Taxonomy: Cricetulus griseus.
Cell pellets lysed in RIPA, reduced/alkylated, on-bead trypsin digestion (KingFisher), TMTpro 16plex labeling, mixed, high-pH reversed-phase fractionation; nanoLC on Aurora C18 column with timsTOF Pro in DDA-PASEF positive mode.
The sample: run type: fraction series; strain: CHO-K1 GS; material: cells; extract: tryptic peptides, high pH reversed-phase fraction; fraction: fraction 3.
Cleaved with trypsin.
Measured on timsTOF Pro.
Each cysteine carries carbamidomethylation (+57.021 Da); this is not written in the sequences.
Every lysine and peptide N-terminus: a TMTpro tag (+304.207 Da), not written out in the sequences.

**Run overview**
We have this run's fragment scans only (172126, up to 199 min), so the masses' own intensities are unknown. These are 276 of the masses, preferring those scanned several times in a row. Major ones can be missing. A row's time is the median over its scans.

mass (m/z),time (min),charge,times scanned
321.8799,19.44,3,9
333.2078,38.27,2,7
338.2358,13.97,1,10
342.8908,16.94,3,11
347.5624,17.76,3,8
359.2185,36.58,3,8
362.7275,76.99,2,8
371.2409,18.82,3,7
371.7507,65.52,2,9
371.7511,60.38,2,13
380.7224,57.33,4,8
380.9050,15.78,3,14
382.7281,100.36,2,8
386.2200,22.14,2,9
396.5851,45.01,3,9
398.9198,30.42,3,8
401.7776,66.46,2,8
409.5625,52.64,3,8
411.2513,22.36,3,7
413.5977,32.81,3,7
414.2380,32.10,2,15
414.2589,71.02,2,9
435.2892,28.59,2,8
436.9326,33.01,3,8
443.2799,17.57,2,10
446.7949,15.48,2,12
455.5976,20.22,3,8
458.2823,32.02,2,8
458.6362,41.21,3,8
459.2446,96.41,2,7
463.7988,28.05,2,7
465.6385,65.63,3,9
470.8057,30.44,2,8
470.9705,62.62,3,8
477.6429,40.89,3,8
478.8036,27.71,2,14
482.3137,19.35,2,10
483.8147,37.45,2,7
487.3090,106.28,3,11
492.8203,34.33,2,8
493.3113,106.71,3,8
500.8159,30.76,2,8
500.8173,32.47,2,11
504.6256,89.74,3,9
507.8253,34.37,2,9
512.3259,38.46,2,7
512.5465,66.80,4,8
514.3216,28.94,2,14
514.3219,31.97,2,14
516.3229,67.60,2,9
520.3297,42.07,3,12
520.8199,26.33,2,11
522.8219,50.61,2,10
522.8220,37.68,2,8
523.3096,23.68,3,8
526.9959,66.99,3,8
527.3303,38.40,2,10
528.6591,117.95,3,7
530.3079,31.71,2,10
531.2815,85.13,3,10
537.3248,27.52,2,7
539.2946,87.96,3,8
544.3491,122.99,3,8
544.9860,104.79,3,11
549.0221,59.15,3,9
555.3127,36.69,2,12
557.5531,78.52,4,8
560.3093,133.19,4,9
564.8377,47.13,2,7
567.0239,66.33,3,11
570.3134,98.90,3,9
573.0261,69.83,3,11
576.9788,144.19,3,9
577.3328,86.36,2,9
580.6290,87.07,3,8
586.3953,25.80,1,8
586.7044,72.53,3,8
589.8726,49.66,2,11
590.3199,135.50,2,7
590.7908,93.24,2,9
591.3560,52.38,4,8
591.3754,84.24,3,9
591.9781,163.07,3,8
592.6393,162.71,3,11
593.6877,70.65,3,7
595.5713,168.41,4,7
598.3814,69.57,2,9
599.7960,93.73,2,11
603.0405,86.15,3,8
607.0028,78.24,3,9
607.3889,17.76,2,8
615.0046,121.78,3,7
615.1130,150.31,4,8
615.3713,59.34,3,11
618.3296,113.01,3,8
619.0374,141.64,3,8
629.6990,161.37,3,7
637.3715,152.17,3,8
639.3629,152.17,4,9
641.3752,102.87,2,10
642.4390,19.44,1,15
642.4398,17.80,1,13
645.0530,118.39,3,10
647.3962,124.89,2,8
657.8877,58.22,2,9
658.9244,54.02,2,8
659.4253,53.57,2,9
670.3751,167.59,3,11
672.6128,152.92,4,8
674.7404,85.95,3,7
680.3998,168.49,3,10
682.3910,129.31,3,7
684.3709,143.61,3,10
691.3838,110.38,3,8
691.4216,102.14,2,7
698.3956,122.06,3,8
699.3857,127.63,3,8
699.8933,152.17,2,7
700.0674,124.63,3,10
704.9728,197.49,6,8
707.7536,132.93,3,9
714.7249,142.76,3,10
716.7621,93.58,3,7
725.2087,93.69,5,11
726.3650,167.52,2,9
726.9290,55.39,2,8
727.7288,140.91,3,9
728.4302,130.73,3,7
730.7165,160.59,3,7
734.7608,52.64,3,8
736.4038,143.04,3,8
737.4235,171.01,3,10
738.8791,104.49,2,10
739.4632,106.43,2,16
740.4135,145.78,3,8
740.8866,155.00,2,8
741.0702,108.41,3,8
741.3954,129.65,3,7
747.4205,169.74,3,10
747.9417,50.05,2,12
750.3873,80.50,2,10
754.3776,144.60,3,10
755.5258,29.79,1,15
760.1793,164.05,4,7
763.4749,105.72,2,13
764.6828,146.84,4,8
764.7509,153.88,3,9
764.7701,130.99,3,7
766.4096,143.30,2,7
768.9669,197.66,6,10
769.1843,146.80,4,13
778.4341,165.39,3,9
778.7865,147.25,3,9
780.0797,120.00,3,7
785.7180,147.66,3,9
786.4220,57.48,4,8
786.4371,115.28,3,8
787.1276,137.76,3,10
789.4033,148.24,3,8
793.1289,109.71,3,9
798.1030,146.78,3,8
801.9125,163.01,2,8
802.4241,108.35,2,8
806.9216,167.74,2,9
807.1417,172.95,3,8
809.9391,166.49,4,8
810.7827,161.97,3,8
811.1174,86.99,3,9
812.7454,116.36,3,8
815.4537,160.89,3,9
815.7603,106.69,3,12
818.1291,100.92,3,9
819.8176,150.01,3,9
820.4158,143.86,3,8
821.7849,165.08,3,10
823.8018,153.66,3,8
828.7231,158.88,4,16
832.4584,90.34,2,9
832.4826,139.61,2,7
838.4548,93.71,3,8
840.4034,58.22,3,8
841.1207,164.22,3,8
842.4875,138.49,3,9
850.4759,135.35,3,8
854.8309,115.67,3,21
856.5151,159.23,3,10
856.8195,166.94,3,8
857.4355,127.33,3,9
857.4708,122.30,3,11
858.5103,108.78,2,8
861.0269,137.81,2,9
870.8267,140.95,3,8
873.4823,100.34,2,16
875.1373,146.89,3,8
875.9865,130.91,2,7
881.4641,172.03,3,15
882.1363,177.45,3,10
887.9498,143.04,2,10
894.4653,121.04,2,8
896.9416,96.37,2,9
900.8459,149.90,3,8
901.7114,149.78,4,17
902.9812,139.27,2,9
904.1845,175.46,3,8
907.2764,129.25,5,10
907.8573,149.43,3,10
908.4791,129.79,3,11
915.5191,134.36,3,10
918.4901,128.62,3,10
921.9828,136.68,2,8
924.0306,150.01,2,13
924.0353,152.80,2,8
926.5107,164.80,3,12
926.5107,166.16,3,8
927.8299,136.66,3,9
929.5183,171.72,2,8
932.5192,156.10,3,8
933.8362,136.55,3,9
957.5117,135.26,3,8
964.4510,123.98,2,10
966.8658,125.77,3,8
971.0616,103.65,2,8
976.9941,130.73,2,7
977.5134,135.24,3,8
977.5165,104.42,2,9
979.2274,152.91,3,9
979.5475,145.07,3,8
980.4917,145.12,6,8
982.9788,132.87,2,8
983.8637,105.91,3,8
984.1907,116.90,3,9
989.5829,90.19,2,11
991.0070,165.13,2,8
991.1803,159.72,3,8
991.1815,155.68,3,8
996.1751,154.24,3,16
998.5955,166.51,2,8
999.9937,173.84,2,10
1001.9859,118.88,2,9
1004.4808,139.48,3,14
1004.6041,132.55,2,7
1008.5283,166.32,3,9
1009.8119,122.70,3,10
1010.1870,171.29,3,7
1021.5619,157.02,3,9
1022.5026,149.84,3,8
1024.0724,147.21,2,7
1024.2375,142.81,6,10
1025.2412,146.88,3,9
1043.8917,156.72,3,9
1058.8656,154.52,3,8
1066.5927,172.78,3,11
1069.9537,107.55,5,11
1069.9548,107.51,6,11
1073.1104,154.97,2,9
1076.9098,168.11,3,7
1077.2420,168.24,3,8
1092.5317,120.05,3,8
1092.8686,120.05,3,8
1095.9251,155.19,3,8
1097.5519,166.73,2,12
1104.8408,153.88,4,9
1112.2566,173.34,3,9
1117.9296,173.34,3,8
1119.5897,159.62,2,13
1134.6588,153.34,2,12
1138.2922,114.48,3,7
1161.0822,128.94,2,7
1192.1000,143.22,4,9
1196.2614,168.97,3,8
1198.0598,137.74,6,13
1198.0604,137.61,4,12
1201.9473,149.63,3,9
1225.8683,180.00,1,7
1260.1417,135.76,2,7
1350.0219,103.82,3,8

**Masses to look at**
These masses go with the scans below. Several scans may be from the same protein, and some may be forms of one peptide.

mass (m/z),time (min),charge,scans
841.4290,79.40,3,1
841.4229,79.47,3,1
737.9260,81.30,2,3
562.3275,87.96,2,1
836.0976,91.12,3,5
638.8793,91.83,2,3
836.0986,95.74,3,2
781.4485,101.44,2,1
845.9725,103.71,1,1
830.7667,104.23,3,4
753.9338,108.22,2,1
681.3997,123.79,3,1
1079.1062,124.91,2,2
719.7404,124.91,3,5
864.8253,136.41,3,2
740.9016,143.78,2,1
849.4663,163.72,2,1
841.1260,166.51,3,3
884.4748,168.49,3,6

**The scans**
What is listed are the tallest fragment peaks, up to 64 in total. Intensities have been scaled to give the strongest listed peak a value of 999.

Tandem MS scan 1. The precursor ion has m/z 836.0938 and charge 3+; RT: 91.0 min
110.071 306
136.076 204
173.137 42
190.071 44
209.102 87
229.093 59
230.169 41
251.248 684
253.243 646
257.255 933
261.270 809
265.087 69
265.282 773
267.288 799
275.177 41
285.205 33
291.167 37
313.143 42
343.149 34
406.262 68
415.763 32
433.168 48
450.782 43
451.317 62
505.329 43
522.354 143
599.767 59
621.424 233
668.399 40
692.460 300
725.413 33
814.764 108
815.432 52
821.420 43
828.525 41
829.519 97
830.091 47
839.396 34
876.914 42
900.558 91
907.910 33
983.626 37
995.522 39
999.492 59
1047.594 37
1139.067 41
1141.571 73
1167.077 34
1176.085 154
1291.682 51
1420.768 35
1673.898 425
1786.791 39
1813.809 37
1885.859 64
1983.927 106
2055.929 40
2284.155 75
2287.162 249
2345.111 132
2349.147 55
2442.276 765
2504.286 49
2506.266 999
Peptide: TVYGGGCSEMLM[+15.9949]AHAVAK
Assignment confidence: probable
Protein: T-complex protein 1 subunit beta (Cct2, G3HZ42)
Annotation:
H immonium	110.071
Y immonium	136.076
b1	406.262
y6 2+	450.782
y1	451.317
b2	505.329
y2	522.354
y3	621.424
b3	668.399
y4	692.460
b4	725.413
precursor-CH4SO 3+	814.764
y5	829.519
precursor-H2O 3+	830.091
y6	900.558
b14 2+	907.910
b7	999.492
y7	1047.594
y10	1420.768
b15	1885.859
y16-H2O	1983.927
precursor	2506.266

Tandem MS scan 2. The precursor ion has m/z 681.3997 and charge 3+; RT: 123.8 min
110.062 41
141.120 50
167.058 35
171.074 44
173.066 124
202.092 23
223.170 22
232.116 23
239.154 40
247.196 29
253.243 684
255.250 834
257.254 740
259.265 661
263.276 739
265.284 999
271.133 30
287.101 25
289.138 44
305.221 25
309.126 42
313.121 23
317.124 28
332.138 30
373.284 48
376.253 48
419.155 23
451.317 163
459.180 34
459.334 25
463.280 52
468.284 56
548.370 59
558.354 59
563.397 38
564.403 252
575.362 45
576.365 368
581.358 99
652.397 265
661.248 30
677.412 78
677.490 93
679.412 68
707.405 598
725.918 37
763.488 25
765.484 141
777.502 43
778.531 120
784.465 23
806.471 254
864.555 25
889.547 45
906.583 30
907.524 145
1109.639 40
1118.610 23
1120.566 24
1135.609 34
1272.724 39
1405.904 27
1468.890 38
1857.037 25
Peptide: ASLMVTNDGATILK
Assignment confidence: confident
Protein: T-complex protein 1 subunit beta (Cct2, G3HZ42)
Annotation:
b1	376.253
y1	451.317
b2	463.280
a3	548.370
b3-H2O	558.354
y2	564.403
b3	576.365
y3	677.490
a4	679.412
b4	707.405
y4	778.531
b5	806.471
y6	906.583
b6	907.524

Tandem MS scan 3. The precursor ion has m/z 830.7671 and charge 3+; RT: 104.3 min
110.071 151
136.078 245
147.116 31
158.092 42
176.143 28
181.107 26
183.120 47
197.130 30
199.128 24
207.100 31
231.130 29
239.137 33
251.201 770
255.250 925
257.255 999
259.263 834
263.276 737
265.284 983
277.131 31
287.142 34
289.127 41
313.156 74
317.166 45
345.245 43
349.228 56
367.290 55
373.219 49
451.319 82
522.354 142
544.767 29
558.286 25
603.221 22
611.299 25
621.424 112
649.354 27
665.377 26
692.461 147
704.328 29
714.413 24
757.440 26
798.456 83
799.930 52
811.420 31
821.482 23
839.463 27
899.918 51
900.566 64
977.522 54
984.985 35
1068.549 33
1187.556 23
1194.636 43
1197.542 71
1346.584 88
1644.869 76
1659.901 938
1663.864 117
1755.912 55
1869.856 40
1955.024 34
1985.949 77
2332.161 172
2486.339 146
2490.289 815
Compared with scan 1, this peptide measures about 15.98 Da lighter. The peaks in common include that scan's y1, y2, y3, y4 and y6. Moved by the same mass, divided by the ion's charge: that scan's b14 2+ to 899.918, b15 to 1869.856.
Peptide: TVYGGGCSEMLMAHAVAK
Assignment confidence: probable
Protein: T-complex protein 1 subunit beta (Cct2, G3HZ42)
Annotation:
H immonium	110.071
Y immonium	136.078
y1	451.319
y2	522.354
y3	621.424
y4	692.461
b6	839.463
b14 2+	899.918
y6	900.566
b16 2+	984.985
b9-H2O	1197.542
b10	1346.584
b15	1869.856
y16	1985.949
precursor	2490.289

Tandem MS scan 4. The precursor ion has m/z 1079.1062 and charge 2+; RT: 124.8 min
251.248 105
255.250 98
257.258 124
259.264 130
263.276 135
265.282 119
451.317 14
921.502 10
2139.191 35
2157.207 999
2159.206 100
Peptide: DASLMVTNDGATILK
Assignment confidence: possible
Protein: T-complex protein 1 subunit beta (Cct2, G3HZ42), if the peptide is right
Annotation:
y1	451.317
b6	921.502
precursor	2157.207

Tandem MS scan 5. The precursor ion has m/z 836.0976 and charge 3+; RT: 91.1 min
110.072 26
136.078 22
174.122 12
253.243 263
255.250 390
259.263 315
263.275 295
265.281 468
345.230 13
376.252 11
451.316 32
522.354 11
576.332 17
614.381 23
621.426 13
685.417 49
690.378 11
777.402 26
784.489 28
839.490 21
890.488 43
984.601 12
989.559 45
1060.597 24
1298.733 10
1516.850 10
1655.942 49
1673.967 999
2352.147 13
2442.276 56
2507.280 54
Peptide: TVYGGGCSEMLM[+15.9949]AHAVAK
Assignment confidence: unlikely
Could also be: TVYGGGCSEM[+15.9949]LMAHAVAK (unlikely)
The fragments leave the site open.
Protein: T-complex protein 1 subunit beta (Cct2, G3HZ42), if the peptide is right
Annotation for the first candidate:
H immonium	110.072
Y immonium	136.078
y1	451.316
y2	522.354
y3	621.426

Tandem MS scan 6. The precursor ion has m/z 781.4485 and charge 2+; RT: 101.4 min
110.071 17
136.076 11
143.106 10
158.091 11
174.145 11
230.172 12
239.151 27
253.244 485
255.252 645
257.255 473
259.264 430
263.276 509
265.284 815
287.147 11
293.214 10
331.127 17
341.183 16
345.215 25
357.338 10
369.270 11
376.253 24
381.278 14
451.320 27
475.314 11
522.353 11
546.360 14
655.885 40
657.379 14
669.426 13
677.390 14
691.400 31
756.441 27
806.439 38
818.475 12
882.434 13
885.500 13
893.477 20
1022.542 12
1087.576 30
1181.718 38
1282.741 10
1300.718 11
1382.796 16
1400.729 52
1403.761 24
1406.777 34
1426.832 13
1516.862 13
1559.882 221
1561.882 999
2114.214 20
Peptide: AVAMESFAK
Assignment confidence: probable
Protein: T-complex protein 1 subunit beta (Cct2, G3HZ42)
Annotation:
b1	376.253
y1	451.320
b2	475.314
y2	522.353
b3	546.360
y3	669.426
b4	677.390
b5	806.439
y5	885.500
b6	893.477
b7-H2O	1022.542
y7	1087.576
precursor	1561.882

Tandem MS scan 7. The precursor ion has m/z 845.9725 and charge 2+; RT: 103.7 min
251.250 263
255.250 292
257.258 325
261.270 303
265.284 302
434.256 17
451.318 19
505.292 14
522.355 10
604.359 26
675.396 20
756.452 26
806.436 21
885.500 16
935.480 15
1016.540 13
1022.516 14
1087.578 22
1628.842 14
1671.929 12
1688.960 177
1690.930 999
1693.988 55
Compared with scan 6, the neutral mass is about 129.05 Da heavier. The peaks in common include scan 6's y1, y2, y5 and y7. Moved by the same mass: that scan's b1 to 505.292 (b2 here), b2 to 604.359 (b3 here), b3 to 675.396 (b4 here), b4 to 806.436 (b5 here), b5 to 935.480 (b6 here).
Peptide: EAVAMESFAK
Assignment confidence: probable
Protein: T-complex protein 1 subunit beta (Cct2, G3HZ42)
Annotation:
b1	434.256
y1	451.318
b2	505.292
y2	522.355
b3	604.359
b4	675.396
y4	756.452
b5	806.436
y5	885.500
b6	935.480
y6	1016.540
b7	1022.516
y7	1087.578
precursor	1690.930

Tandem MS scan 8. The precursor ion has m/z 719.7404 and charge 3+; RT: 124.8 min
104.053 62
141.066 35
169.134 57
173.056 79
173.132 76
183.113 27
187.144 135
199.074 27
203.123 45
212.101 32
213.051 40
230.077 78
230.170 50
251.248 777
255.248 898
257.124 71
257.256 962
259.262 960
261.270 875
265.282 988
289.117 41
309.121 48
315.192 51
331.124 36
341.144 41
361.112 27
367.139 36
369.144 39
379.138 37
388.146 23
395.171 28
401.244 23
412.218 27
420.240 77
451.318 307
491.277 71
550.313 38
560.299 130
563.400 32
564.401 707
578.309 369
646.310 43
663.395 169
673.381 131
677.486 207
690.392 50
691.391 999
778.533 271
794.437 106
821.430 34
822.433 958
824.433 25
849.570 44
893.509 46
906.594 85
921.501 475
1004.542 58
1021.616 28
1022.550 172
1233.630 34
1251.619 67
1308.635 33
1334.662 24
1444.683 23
Relative to scan 2, this peptide measures about 115.02 Da heavier. Recurring here: scan 2's y1, y2, y3, y4 and y6. Moved by the same mass: that scan's b1 to 491.277 (b2 here), b2 to 578.309 (b3 here), b3 to 691.391 (b4 here), b4 to 822.433 (b5 here), b5 to 921.501 (b6 here).
Peptide: DASLMVTNDGATILK
Assignment confidence: confident
Protein: T-complex protein 1 subunit beta (Cct2, G3HZ42)
Annotation:
M immonium	104.053
DG internal	173.056
ND internal	230.077
TND internal	331.124
TNDG internal	388.146
b1	420.240
y1	451.318
b2	491.277
a3	550.313
b3-H2O	560.299
y2	564.401
b3	578.309
a4	663.395
b4-H2O	673.381
y3	677.486
b4	691.391
y4	778.533
a5	794.437
b5	822.433
y5	849.570
a6	893.509
y6	906.594
b6	921.501
b7-H2O	1004.542
y7	1021.616
b7	1022.550
b9	1251.619
b10	1308.635

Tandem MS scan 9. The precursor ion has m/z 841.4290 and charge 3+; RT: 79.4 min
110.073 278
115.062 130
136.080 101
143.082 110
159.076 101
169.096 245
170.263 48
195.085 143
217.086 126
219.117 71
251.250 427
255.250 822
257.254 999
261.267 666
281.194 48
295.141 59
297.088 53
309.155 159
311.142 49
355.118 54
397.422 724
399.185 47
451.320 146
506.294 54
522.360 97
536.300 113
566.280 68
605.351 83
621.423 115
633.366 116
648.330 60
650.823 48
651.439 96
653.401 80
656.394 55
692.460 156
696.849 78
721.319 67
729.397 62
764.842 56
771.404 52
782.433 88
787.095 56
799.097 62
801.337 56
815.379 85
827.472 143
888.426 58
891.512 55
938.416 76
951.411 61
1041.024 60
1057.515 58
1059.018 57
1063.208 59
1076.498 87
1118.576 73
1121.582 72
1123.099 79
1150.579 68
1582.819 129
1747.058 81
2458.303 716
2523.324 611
Relative to scan 1, the neutral mass is about 16.01 Da heavier. The peaks in common include scan 1's y1, y2, y3 and y4.
Peptide: TVYGGGCSEM[+15.9949]LM[+15.9949]AHAVAK
Assignment confidence: probable
Protein: T-complex protein 1 subunit beta (Cct2, G3HZ42)
Annotation:
H immonium	110.073
y1	451.320
y2	522.360
y3	621.423
y4	692.460
b5	782.433
b15 2+	951.411
y17 2+	1059.018

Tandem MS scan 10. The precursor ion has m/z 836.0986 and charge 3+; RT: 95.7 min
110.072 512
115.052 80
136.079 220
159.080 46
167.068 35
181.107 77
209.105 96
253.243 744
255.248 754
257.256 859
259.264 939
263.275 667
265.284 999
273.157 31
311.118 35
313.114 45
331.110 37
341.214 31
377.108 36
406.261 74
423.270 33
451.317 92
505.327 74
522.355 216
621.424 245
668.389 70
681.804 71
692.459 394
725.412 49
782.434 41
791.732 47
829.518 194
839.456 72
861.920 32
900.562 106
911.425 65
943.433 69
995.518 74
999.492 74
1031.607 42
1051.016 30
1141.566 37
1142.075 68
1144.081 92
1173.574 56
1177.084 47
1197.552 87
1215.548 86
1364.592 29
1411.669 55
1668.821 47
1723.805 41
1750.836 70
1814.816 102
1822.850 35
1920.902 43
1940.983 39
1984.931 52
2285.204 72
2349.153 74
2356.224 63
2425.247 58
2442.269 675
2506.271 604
Same precursor as scan 1, but 5 min later. A modification may sit on another residue here, which would move the fragments between the two sites. The peaks in common include that scan's b4, b7, y1, y2, y3, y4, y5 and y6.
Peptide: TVYGGGCSEM[+15.9949]LMAHAVAK
Assignment confidence: confident
Protein: T-complex protein 1 subunit beta (Cct2, G3HZ42)
Annotation:
H immonium	110.072
b1	406.261
y1	451.317
b2	505.327
y2	522.355
y3	621.424
b3	668.389
y4	692.459
b4	725.412
b5	782.434
y5	829.518
b6	839.456
y6	900.562
y15-NH3 2+	911.425
b15 2+	943.433
b7	999.492
y7	1031.607
y17 2+	1051.016
b9-H2O	1197.552
b9	1215.548
b14	1814.816
b16	1984.931
precursor	2506.271

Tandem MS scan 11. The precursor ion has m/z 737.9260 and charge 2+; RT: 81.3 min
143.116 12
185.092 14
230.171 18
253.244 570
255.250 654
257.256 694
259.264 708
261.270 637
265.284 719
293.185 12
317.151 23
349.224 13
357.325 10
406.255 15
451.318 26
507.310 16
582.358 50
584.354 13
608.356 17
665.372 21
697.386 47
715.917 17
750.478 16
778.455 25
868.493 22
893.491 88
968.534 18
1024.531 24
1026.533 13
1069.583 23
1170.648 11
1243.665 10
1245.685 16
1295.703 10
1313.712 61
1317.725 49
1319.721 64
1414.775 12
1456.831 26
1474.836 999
Peptide: TTTGLDMK
Assignment confidence: probable
Protein: T-complex protein 1 subunit beta (Cct2, G3HZ42)
Annotation:
b1	406.255
y1	451.318
b2	507.310
y2	582.358
b3	608.356
b4	665.372
y3	697.386
b5	778.455
b6	893.491
y6	968.534
b7	1024.531
y7	1069.583
precursor	1474.836

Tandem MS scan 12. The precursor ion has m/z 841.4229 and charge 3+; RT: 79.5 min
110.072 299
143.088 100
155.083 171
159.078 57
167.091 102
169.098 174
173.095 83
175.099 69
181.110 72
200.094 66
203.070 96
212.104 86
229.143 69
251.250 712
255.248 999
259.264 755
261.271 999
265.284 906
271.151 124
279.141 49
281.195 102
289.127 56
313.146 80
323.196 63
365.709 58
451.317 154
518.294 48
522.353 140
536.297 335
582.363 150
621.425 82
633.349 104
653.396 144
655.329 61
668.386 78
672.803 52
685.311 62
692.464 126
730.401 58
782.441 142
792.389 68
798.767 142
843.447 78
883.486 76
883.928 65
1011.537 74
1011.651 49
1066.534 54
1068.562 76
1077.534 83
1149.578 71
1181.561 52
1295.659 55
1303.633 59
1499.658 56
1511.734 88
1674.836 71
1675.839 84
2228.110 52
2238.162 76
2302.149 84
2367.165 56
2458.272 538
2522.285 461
Same precursor as scan 9 and at about the same time. Recurring here: that scan's b5, y1, y2, y3 and y4.
Peptide: TVYGGGCSEM[+15.9949]LM[+15.9949]AHAVAK
Assignment confidence: probable
Protein: T-complex protein 1 subunit beta (Cct2, G3HZ42)
Annotation:
H immonium	110.072
y1	451.317
y2	522.353
y3	621.425
b3	668.386
y4	692.464
b5	782.441

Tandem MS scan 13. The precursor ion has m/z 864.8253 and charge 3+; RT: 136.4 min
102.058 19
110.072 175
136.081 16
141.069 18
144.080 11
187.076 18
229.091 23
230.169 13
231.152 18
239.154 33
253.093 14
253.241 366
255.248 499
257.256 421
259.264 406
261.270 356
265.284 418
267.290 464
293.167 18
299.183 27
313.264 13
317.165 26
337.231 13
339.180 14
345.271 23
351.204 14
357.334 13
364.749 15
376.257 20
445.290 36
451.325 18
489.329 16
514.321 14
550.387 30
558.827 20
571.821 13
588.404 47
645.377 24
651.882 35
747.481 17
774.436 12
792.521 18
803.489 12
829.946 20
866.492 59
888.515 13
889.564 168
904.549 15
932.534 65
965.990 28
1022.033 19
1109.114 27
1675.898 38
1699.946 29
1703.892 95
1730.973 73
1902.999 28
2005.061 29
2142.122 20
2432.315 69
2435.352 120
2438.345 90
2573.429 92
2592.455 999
Peptide: ALVTGGEIASTFDHPELVK
Assignment confidence: likely
Protein: T-complex protein 1 subunit beta (Cct2, G3HZ42), if the peptide is right
Annotation:
H immonium	110.072
b1	376.257
y5 2+	445.290
y1	451.325
b2	489.329
y2	550.387
b3	588.404
y11 2+	774.436
y4	792.521
b6	803.489
y5	889.564
b7	932.534
b17 2+	1022.033
y18 2+	1109.114
a14	1675.898
b14	1703.892
y16	2005.061
b18	2142.122
precursor	2592.455

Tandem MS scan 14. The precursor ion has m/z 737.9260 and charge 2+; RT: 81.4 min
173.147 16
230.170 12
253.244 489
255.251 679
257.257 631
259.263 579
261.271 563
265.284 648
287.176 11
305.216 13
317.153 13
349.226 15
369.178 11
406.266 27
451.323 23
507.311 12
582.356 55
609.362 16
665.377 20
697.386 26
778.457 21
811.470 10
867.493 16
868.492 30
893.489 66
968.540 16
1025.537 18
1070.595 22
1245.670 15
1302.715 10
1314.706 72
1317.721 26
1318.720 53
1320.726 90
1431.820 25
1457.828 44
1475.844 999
Same precursor as scan 11 and at about the same time. Shared peaks include that scan's b2, b4, b5, b6, y1, y2, y3 and y6.
Peptide: TTTGLDMK
Assignment confidence: probable
Protein: T-complex protein 1 subunit beta (Cct2, G3HZ42)
Annotation:
tag ion	305.216
b1	406.266
y1	451.323
b2	507.311
y2	582.356
b4	665.377
y3	697.386
b5	778.457
y5	867.493
b6	893.489
y6	968.540

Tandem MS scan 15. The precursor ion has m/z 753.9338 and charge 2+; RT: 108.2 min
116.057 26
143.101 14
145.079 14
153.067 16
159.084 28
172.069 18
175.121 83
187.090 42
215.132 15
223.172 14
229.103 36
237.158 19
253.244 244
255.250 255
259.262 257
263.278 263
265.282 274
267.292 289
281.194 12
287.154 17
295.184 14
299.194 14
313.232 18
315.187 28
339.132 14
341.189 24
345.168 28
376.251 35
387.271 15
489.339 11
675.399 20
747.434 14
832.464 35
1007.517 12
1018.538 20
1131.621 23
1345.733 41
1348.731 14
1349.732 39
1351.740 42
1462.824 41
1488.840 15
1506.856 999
Peptide: ALGEACTIVLR
Assignment confidence: probable
Protein: T-complex protein 1 subunit beta (Cct2, G3HZ42)
Annotation:
y1	175.121
b1	376.251
y3	387.271
b2	489.339
b4	675.399
y7	832.464
b7	1007.517
y9	1018.538
y10	1131.621
precursor	1506.856

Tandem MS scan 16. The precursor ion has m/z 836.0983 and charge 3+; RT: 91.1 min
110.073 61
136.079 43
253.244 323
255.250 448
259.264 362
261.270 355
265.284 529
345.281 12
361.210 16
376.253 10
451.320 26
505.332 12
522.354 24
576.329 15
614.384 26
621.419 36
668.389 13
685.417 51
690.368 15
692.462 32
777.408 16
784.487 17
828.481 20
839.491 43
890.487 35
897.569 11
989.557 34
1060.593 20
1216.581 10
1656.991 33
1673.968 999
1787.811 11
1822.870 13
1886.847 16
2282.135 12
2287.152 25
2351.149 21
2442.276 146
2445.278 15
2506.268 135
The same precursor as scan 10, but 5 min earlier. A modification may sit on another residue here, which would move the fragments between the two sites. Shared peaks include scan 10's b2, b3, y1, y2, y3 and y4.
Peptide: TVYGGGCSEMLM[+15.9949]AHAVAK
Assignment confidence: possible
Could also be: TVYGGGCSEM[+15.9949]LMAHAVAK (unlikely)
The fragments leave the site open.
Protein: T-complex protein 1 subunit beta (Cct2, G3HZ42)
Annotation for the first candidate:
H immonium	110.073
y1	451.320
b2	505.332
y2	522.354
y3	621.419
b3	668.389
y4	692.462
precursor	2506.268

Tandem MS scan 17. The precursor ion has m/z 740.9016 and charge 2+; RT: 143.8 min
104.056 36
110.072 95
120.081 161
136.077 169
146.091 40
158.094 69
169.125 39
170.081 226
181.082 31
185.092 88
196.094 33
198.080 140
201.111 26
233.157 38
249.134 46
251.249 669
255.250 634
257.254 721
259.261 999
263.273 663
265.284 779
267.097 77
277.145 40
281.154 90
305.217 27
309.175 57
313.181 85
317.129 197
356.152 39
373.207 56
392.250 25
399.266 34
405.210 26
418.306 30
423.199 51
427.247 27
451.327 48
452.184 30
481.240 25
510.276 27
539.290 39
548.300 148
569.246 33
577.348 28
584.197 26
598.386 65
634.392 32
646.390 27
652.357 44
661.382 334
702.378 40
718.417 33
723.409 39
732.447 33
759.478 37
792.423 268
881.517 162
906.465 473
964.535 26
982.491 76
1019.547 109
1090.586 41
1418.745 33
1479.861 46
Peptide: QDLMNIAGTTL
Assignment confidence: confident
Protein: T-complex protein 1 subunit beta (Cct2, G3HZ42)
Annotation:
y4-H2O	373.207
b2	548.300
b3	661.382
b4	792.423
b5	906.465
b6	1019.547
b7	1090.586

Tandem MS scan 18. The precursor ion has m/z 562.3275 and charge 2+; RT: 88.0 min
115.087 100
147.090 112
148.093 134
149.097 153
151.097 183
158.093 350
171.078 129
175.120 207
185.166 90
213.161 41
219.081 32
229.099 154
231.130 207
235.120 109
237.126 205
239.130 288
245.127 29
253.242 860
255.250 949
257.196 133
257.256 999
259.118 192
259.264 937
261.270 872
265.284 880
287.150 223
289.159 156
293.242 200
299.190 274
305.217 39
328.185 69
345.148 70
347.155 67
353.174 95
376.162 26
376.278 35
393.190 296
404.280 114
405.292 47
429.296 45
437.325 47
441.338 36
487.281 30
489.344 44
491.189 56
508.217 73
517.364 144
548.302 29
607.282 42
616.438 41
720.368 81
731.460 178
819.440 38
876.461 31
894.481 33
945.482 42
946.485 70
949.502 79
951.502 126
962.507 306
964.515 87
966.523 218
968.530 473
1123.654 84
Peptide: VLVDMSR
Assignment confidence: probable
Protein: T-complex protein 1 subunit beta (Cct2, G3HZ42)
Annotation:
y1-NH3	158.093
y1	175.120
y2-NH3	245.127
y3-NH3	376.162
y3	393.190
b1	404.280
y4-NH3	491.189
y4	508.217
b2	517.364
y5	607.282
b3	616.438
y6	720.368
b4	731.460

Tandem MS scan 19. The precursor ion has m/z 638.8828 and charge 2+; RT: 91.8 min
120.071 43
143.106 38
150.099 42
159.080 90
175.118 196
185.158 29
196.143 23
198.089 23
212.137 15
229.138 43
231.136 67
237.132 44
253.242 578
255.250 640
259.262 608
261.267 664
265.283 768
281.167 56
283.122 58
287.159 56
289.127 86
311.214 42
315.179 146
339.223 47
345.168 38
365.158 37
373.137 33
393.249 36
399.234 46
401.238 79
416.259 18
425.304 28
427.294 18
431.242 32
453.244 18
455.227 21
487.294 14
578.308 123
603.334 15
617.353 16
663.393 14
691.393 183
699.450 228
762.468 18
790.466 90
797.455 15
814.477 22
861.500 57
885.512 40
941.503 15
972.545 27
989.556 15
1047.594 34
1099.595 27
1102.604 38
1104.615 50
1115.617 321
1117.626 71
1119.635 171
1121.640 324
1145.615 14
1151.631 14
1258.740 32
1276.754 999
Peptide: SADLVAQLR
Assignment confidence: probable
Protein: T-complex protein 1 subunit beta (Cct2, G3HZ42)
Annotation:
y1	175.118
y3-NH3	399.234
y3	416.259
y4	487.294
b3	578.308
a4	663.393
b4	691.393
y6	699.450
a5	762.468
b5	790.466
y7-NH3	797.455
y7	814.477
b6	861.500
y8	885.512
b7	989.556
precursor	1276.754

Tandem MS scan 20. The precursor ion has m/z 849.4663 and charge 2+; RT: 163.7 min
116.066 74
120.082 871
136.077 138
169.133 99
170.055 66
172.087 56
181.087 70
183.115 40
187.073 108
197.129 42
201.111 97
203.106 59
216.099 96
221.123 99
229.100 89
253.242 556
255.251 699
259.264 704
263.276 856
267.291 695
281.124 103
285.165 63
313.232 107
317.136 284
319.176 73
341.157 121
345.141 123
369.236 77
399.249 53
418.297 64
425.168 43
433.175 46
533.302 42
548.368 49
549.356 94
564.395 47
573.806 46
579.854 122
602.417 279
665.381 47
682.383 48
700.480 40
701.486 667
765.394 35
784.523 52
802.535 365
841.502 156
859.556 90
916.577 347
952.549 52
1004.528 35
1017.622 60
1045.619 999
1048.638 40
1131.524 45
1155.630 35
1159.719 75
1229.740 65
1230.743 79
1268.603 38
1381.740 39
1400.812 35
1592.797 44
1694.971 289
Peptide: LALVTGGEIASTFD
Assignment confidence: confident
Protein: T-complex protein 1 subunit beta (Cct2, G3HZ42)
Annotation:
F immonium	120.082
TGG internal	216.099
TGGE internal	345.141
b1	418.297
b3	602.417
b4	701.486
b5-H2O	784.523
b5	802.535
b6	859.556
b7	916.577
a8	1017.622
b8	1045.619
b10	1229.740
b10 isotope	1230.743

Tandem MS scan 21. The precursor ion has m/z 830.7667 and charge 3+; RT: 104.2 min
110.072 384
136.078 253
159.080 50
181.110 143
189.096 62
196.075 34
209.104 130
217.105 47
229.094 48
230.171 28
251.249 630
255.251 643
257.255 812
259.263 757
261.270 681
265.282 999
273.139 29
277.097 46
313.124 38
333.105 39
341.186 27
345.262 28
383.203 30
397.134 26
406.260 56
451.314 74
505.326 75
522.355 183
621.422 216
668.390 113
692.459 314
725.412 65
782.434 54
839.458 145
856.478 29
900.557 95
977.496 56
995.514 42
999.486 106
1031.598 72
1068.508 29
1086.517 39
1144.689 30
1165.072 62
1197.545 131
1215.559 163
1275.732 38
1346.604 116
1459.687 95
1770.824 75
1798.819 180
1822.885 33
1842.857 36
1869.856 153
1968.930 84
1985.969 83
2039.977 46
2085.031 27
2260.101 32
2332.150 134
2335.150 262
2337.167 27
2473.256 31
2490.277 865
Same precursor as scan 3 and at about the same time. Recurring here: that scan's b10, b15, y1, y2, y3, y4, y6 and y16.
Peptide: TVYGGGCSEMLMAHAVAK
Assignment confidence: confident
Protein: T-complex protein 1 subunit beta (Cct2, G3HZ42)
Annotation:
H immonium	110.072
Y immonium	136.078
b1	406.260
y1	451.314
b2	505.326
y2	522.355
y3	621.422
b3	668.390
y4	692.459
b4	725.412
b5	782.434
b6	839.458
y6	900.557
b7	999.486
y7	1031.598
b8-H2O	1068.508
b8	1086.517
y8	1144.689
b9-H2O	1197.545
b9	1215.559
y9	1275.732
b10	1346.604
b11	1459.687
a14	1770.824
b14	1798.819
y15	1822.885
b15	1869.856
b16	1968.930
y16	1985.969
b17	2039.977
y17	2085.031
precursor	2490.277

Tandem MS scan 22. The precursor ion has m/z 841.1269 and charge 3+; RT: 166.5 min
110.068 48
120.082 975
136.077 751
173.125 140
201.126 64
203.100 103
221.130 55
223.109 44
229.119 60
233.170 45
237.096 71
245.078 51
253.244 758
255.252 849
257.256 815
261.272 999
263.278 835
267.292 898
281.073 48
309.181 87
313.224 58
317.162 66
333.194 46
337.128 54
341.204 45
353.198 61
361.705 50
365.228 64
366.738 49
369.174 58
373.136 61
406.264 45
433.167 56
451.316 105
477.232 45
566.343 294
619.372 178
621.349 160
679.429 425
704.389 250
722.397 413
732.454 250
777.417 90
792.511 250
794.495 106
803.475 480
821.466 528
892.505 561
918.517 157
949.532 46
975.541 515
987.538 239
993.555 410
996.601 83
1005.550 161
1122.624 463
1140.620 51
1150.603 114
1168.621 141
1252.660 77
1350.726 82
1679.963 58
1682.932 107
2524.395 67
Peptide: LGGSLADSYLDEGFLLDK
Assignment confidence: confident
Protein: T-complex protein 1 subunit beta (Cct2, G3HZ42)
Annotation:
F immonium	120.082
Y immonium	136.077
y1	451.316
y2	566.343
b4	619.372
y3	679.429
b5	732.454
y4	792.511
b7	918.517
b8-H2O	987.538
y6	996.601
b8	1005.550
a9	1140.620
b9-H2O	1150.603
b9	1168.621

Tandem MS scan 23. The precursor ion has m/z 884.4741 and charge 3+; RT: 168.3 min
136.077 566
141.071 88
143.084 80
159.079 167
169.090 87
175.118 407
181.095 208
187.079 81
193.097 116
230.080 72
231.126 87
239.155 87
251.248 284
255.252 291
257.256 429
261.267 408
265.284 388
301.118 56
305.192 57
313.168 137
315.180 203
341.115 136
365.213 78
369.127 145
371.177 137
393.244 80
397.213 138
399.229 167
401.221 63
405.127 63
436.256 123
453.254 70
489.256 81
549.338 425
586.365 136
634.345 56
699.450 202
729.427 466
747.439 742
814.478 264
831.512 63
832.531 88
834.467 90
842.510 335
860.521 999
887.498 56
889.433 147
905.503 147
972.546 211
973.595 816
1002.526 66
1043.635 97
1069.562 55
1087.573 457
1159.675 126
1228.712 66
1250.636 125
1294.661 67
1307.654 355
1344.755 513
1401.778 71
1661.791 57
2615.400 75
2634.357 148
Compared with scan 19, the neutral mass is about 1374.65 Da heavier. Recurring here: scan 19's y1, y6 and y7.
Peptide: MLPTIIADNAGYDSADLVAQLR
Assignment confidence: confident
Protein: T-complex protein 1 subunit beta (Cct2, G3HZ42)
Annotation:
Y immonium	136.077
y1	175.118
y3-NH3	399.229
b1	436.256
b2	549.338
y5	586.365
y6	699.450
b4-H2O	729.427
b4	747.439
y7	814.478
a5	832.531
b5-H2O	842.510
b5	860.521
y9	972.546
b6	973.595
y10-H2O	1069.562
y10	1087.573
b8	1159.675
y11	1250.636
y12	1307.654
b10	1344.755
b11	1401.778
y16-NH3	1661.791

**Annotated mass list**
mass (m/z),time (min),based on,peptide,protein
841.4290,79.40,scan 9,TVYGGGCSEM[+15.9949]LM[+15.9949]AHAVAK,Cct2
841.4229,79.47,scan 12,TVYGGGCSEM[+15.9949]LM[+15.9949]AHAVAK,Cct2
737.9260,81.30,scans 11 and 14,TTTGLDMK,Cct2
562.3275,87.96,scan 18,VLVDMSR,Cct2
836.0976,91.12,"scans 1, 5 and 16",TVYGGGCSEMLM[+15.9949]AHAVAK,Cct2
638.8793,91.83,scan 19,SADLVAQLR,Cct2
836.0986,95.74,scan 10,TVYGGGCSEM[+15.9949]LMAHAVAK,Cct2
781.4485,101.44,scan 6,AVAMESFAK,Cct2
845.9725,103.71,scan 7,EAVAMESFAK,Cct2
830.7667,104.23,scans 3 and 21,TVYGGGCSEMLMAHAVAK,Cct2
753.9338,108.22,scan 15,ALGEACTIVLR,Cct2
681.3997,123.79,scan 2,ASLMVTNDGATILK,Cct2
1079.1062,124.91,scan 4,DASLMVTNDGATILK (uncertain),"Cct2, if the peptide is right"
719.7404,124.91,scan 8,DASLMVTNDGATILK,Cct2
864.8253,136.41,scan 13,ALVTGGEIASTFDHPELVK (uncertain),"Cct2, if the peptide is right"
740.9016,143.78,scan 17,QDLMNIAGTTL,Cct2
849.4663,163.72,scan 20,LALVTGGEIASTFD,Cct2
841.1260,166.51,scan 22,LGGSLADSYLDEGFLLDK,Cct2
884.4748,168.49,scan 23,MLPTIIADNAGYDSADLVAQLR,Cct2

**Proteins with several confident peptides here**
- Scans 1, 2, 3, 6, 7, 8, 9, 10, 11, 12, 14, 15, 16, 17, 18, 19, 20, 21, 22 and 23: 13 peptides of T-complex protein 1 subunit beta (Cct2, G3HZ42). These scans cover residues 58-72, 83-89, 157-167, 205-222, 323-336, 366-376, 406-423, 432-441, 445-466 and 474-481 of its 535 residues. Scans 4, 5 and 13 may belong here too.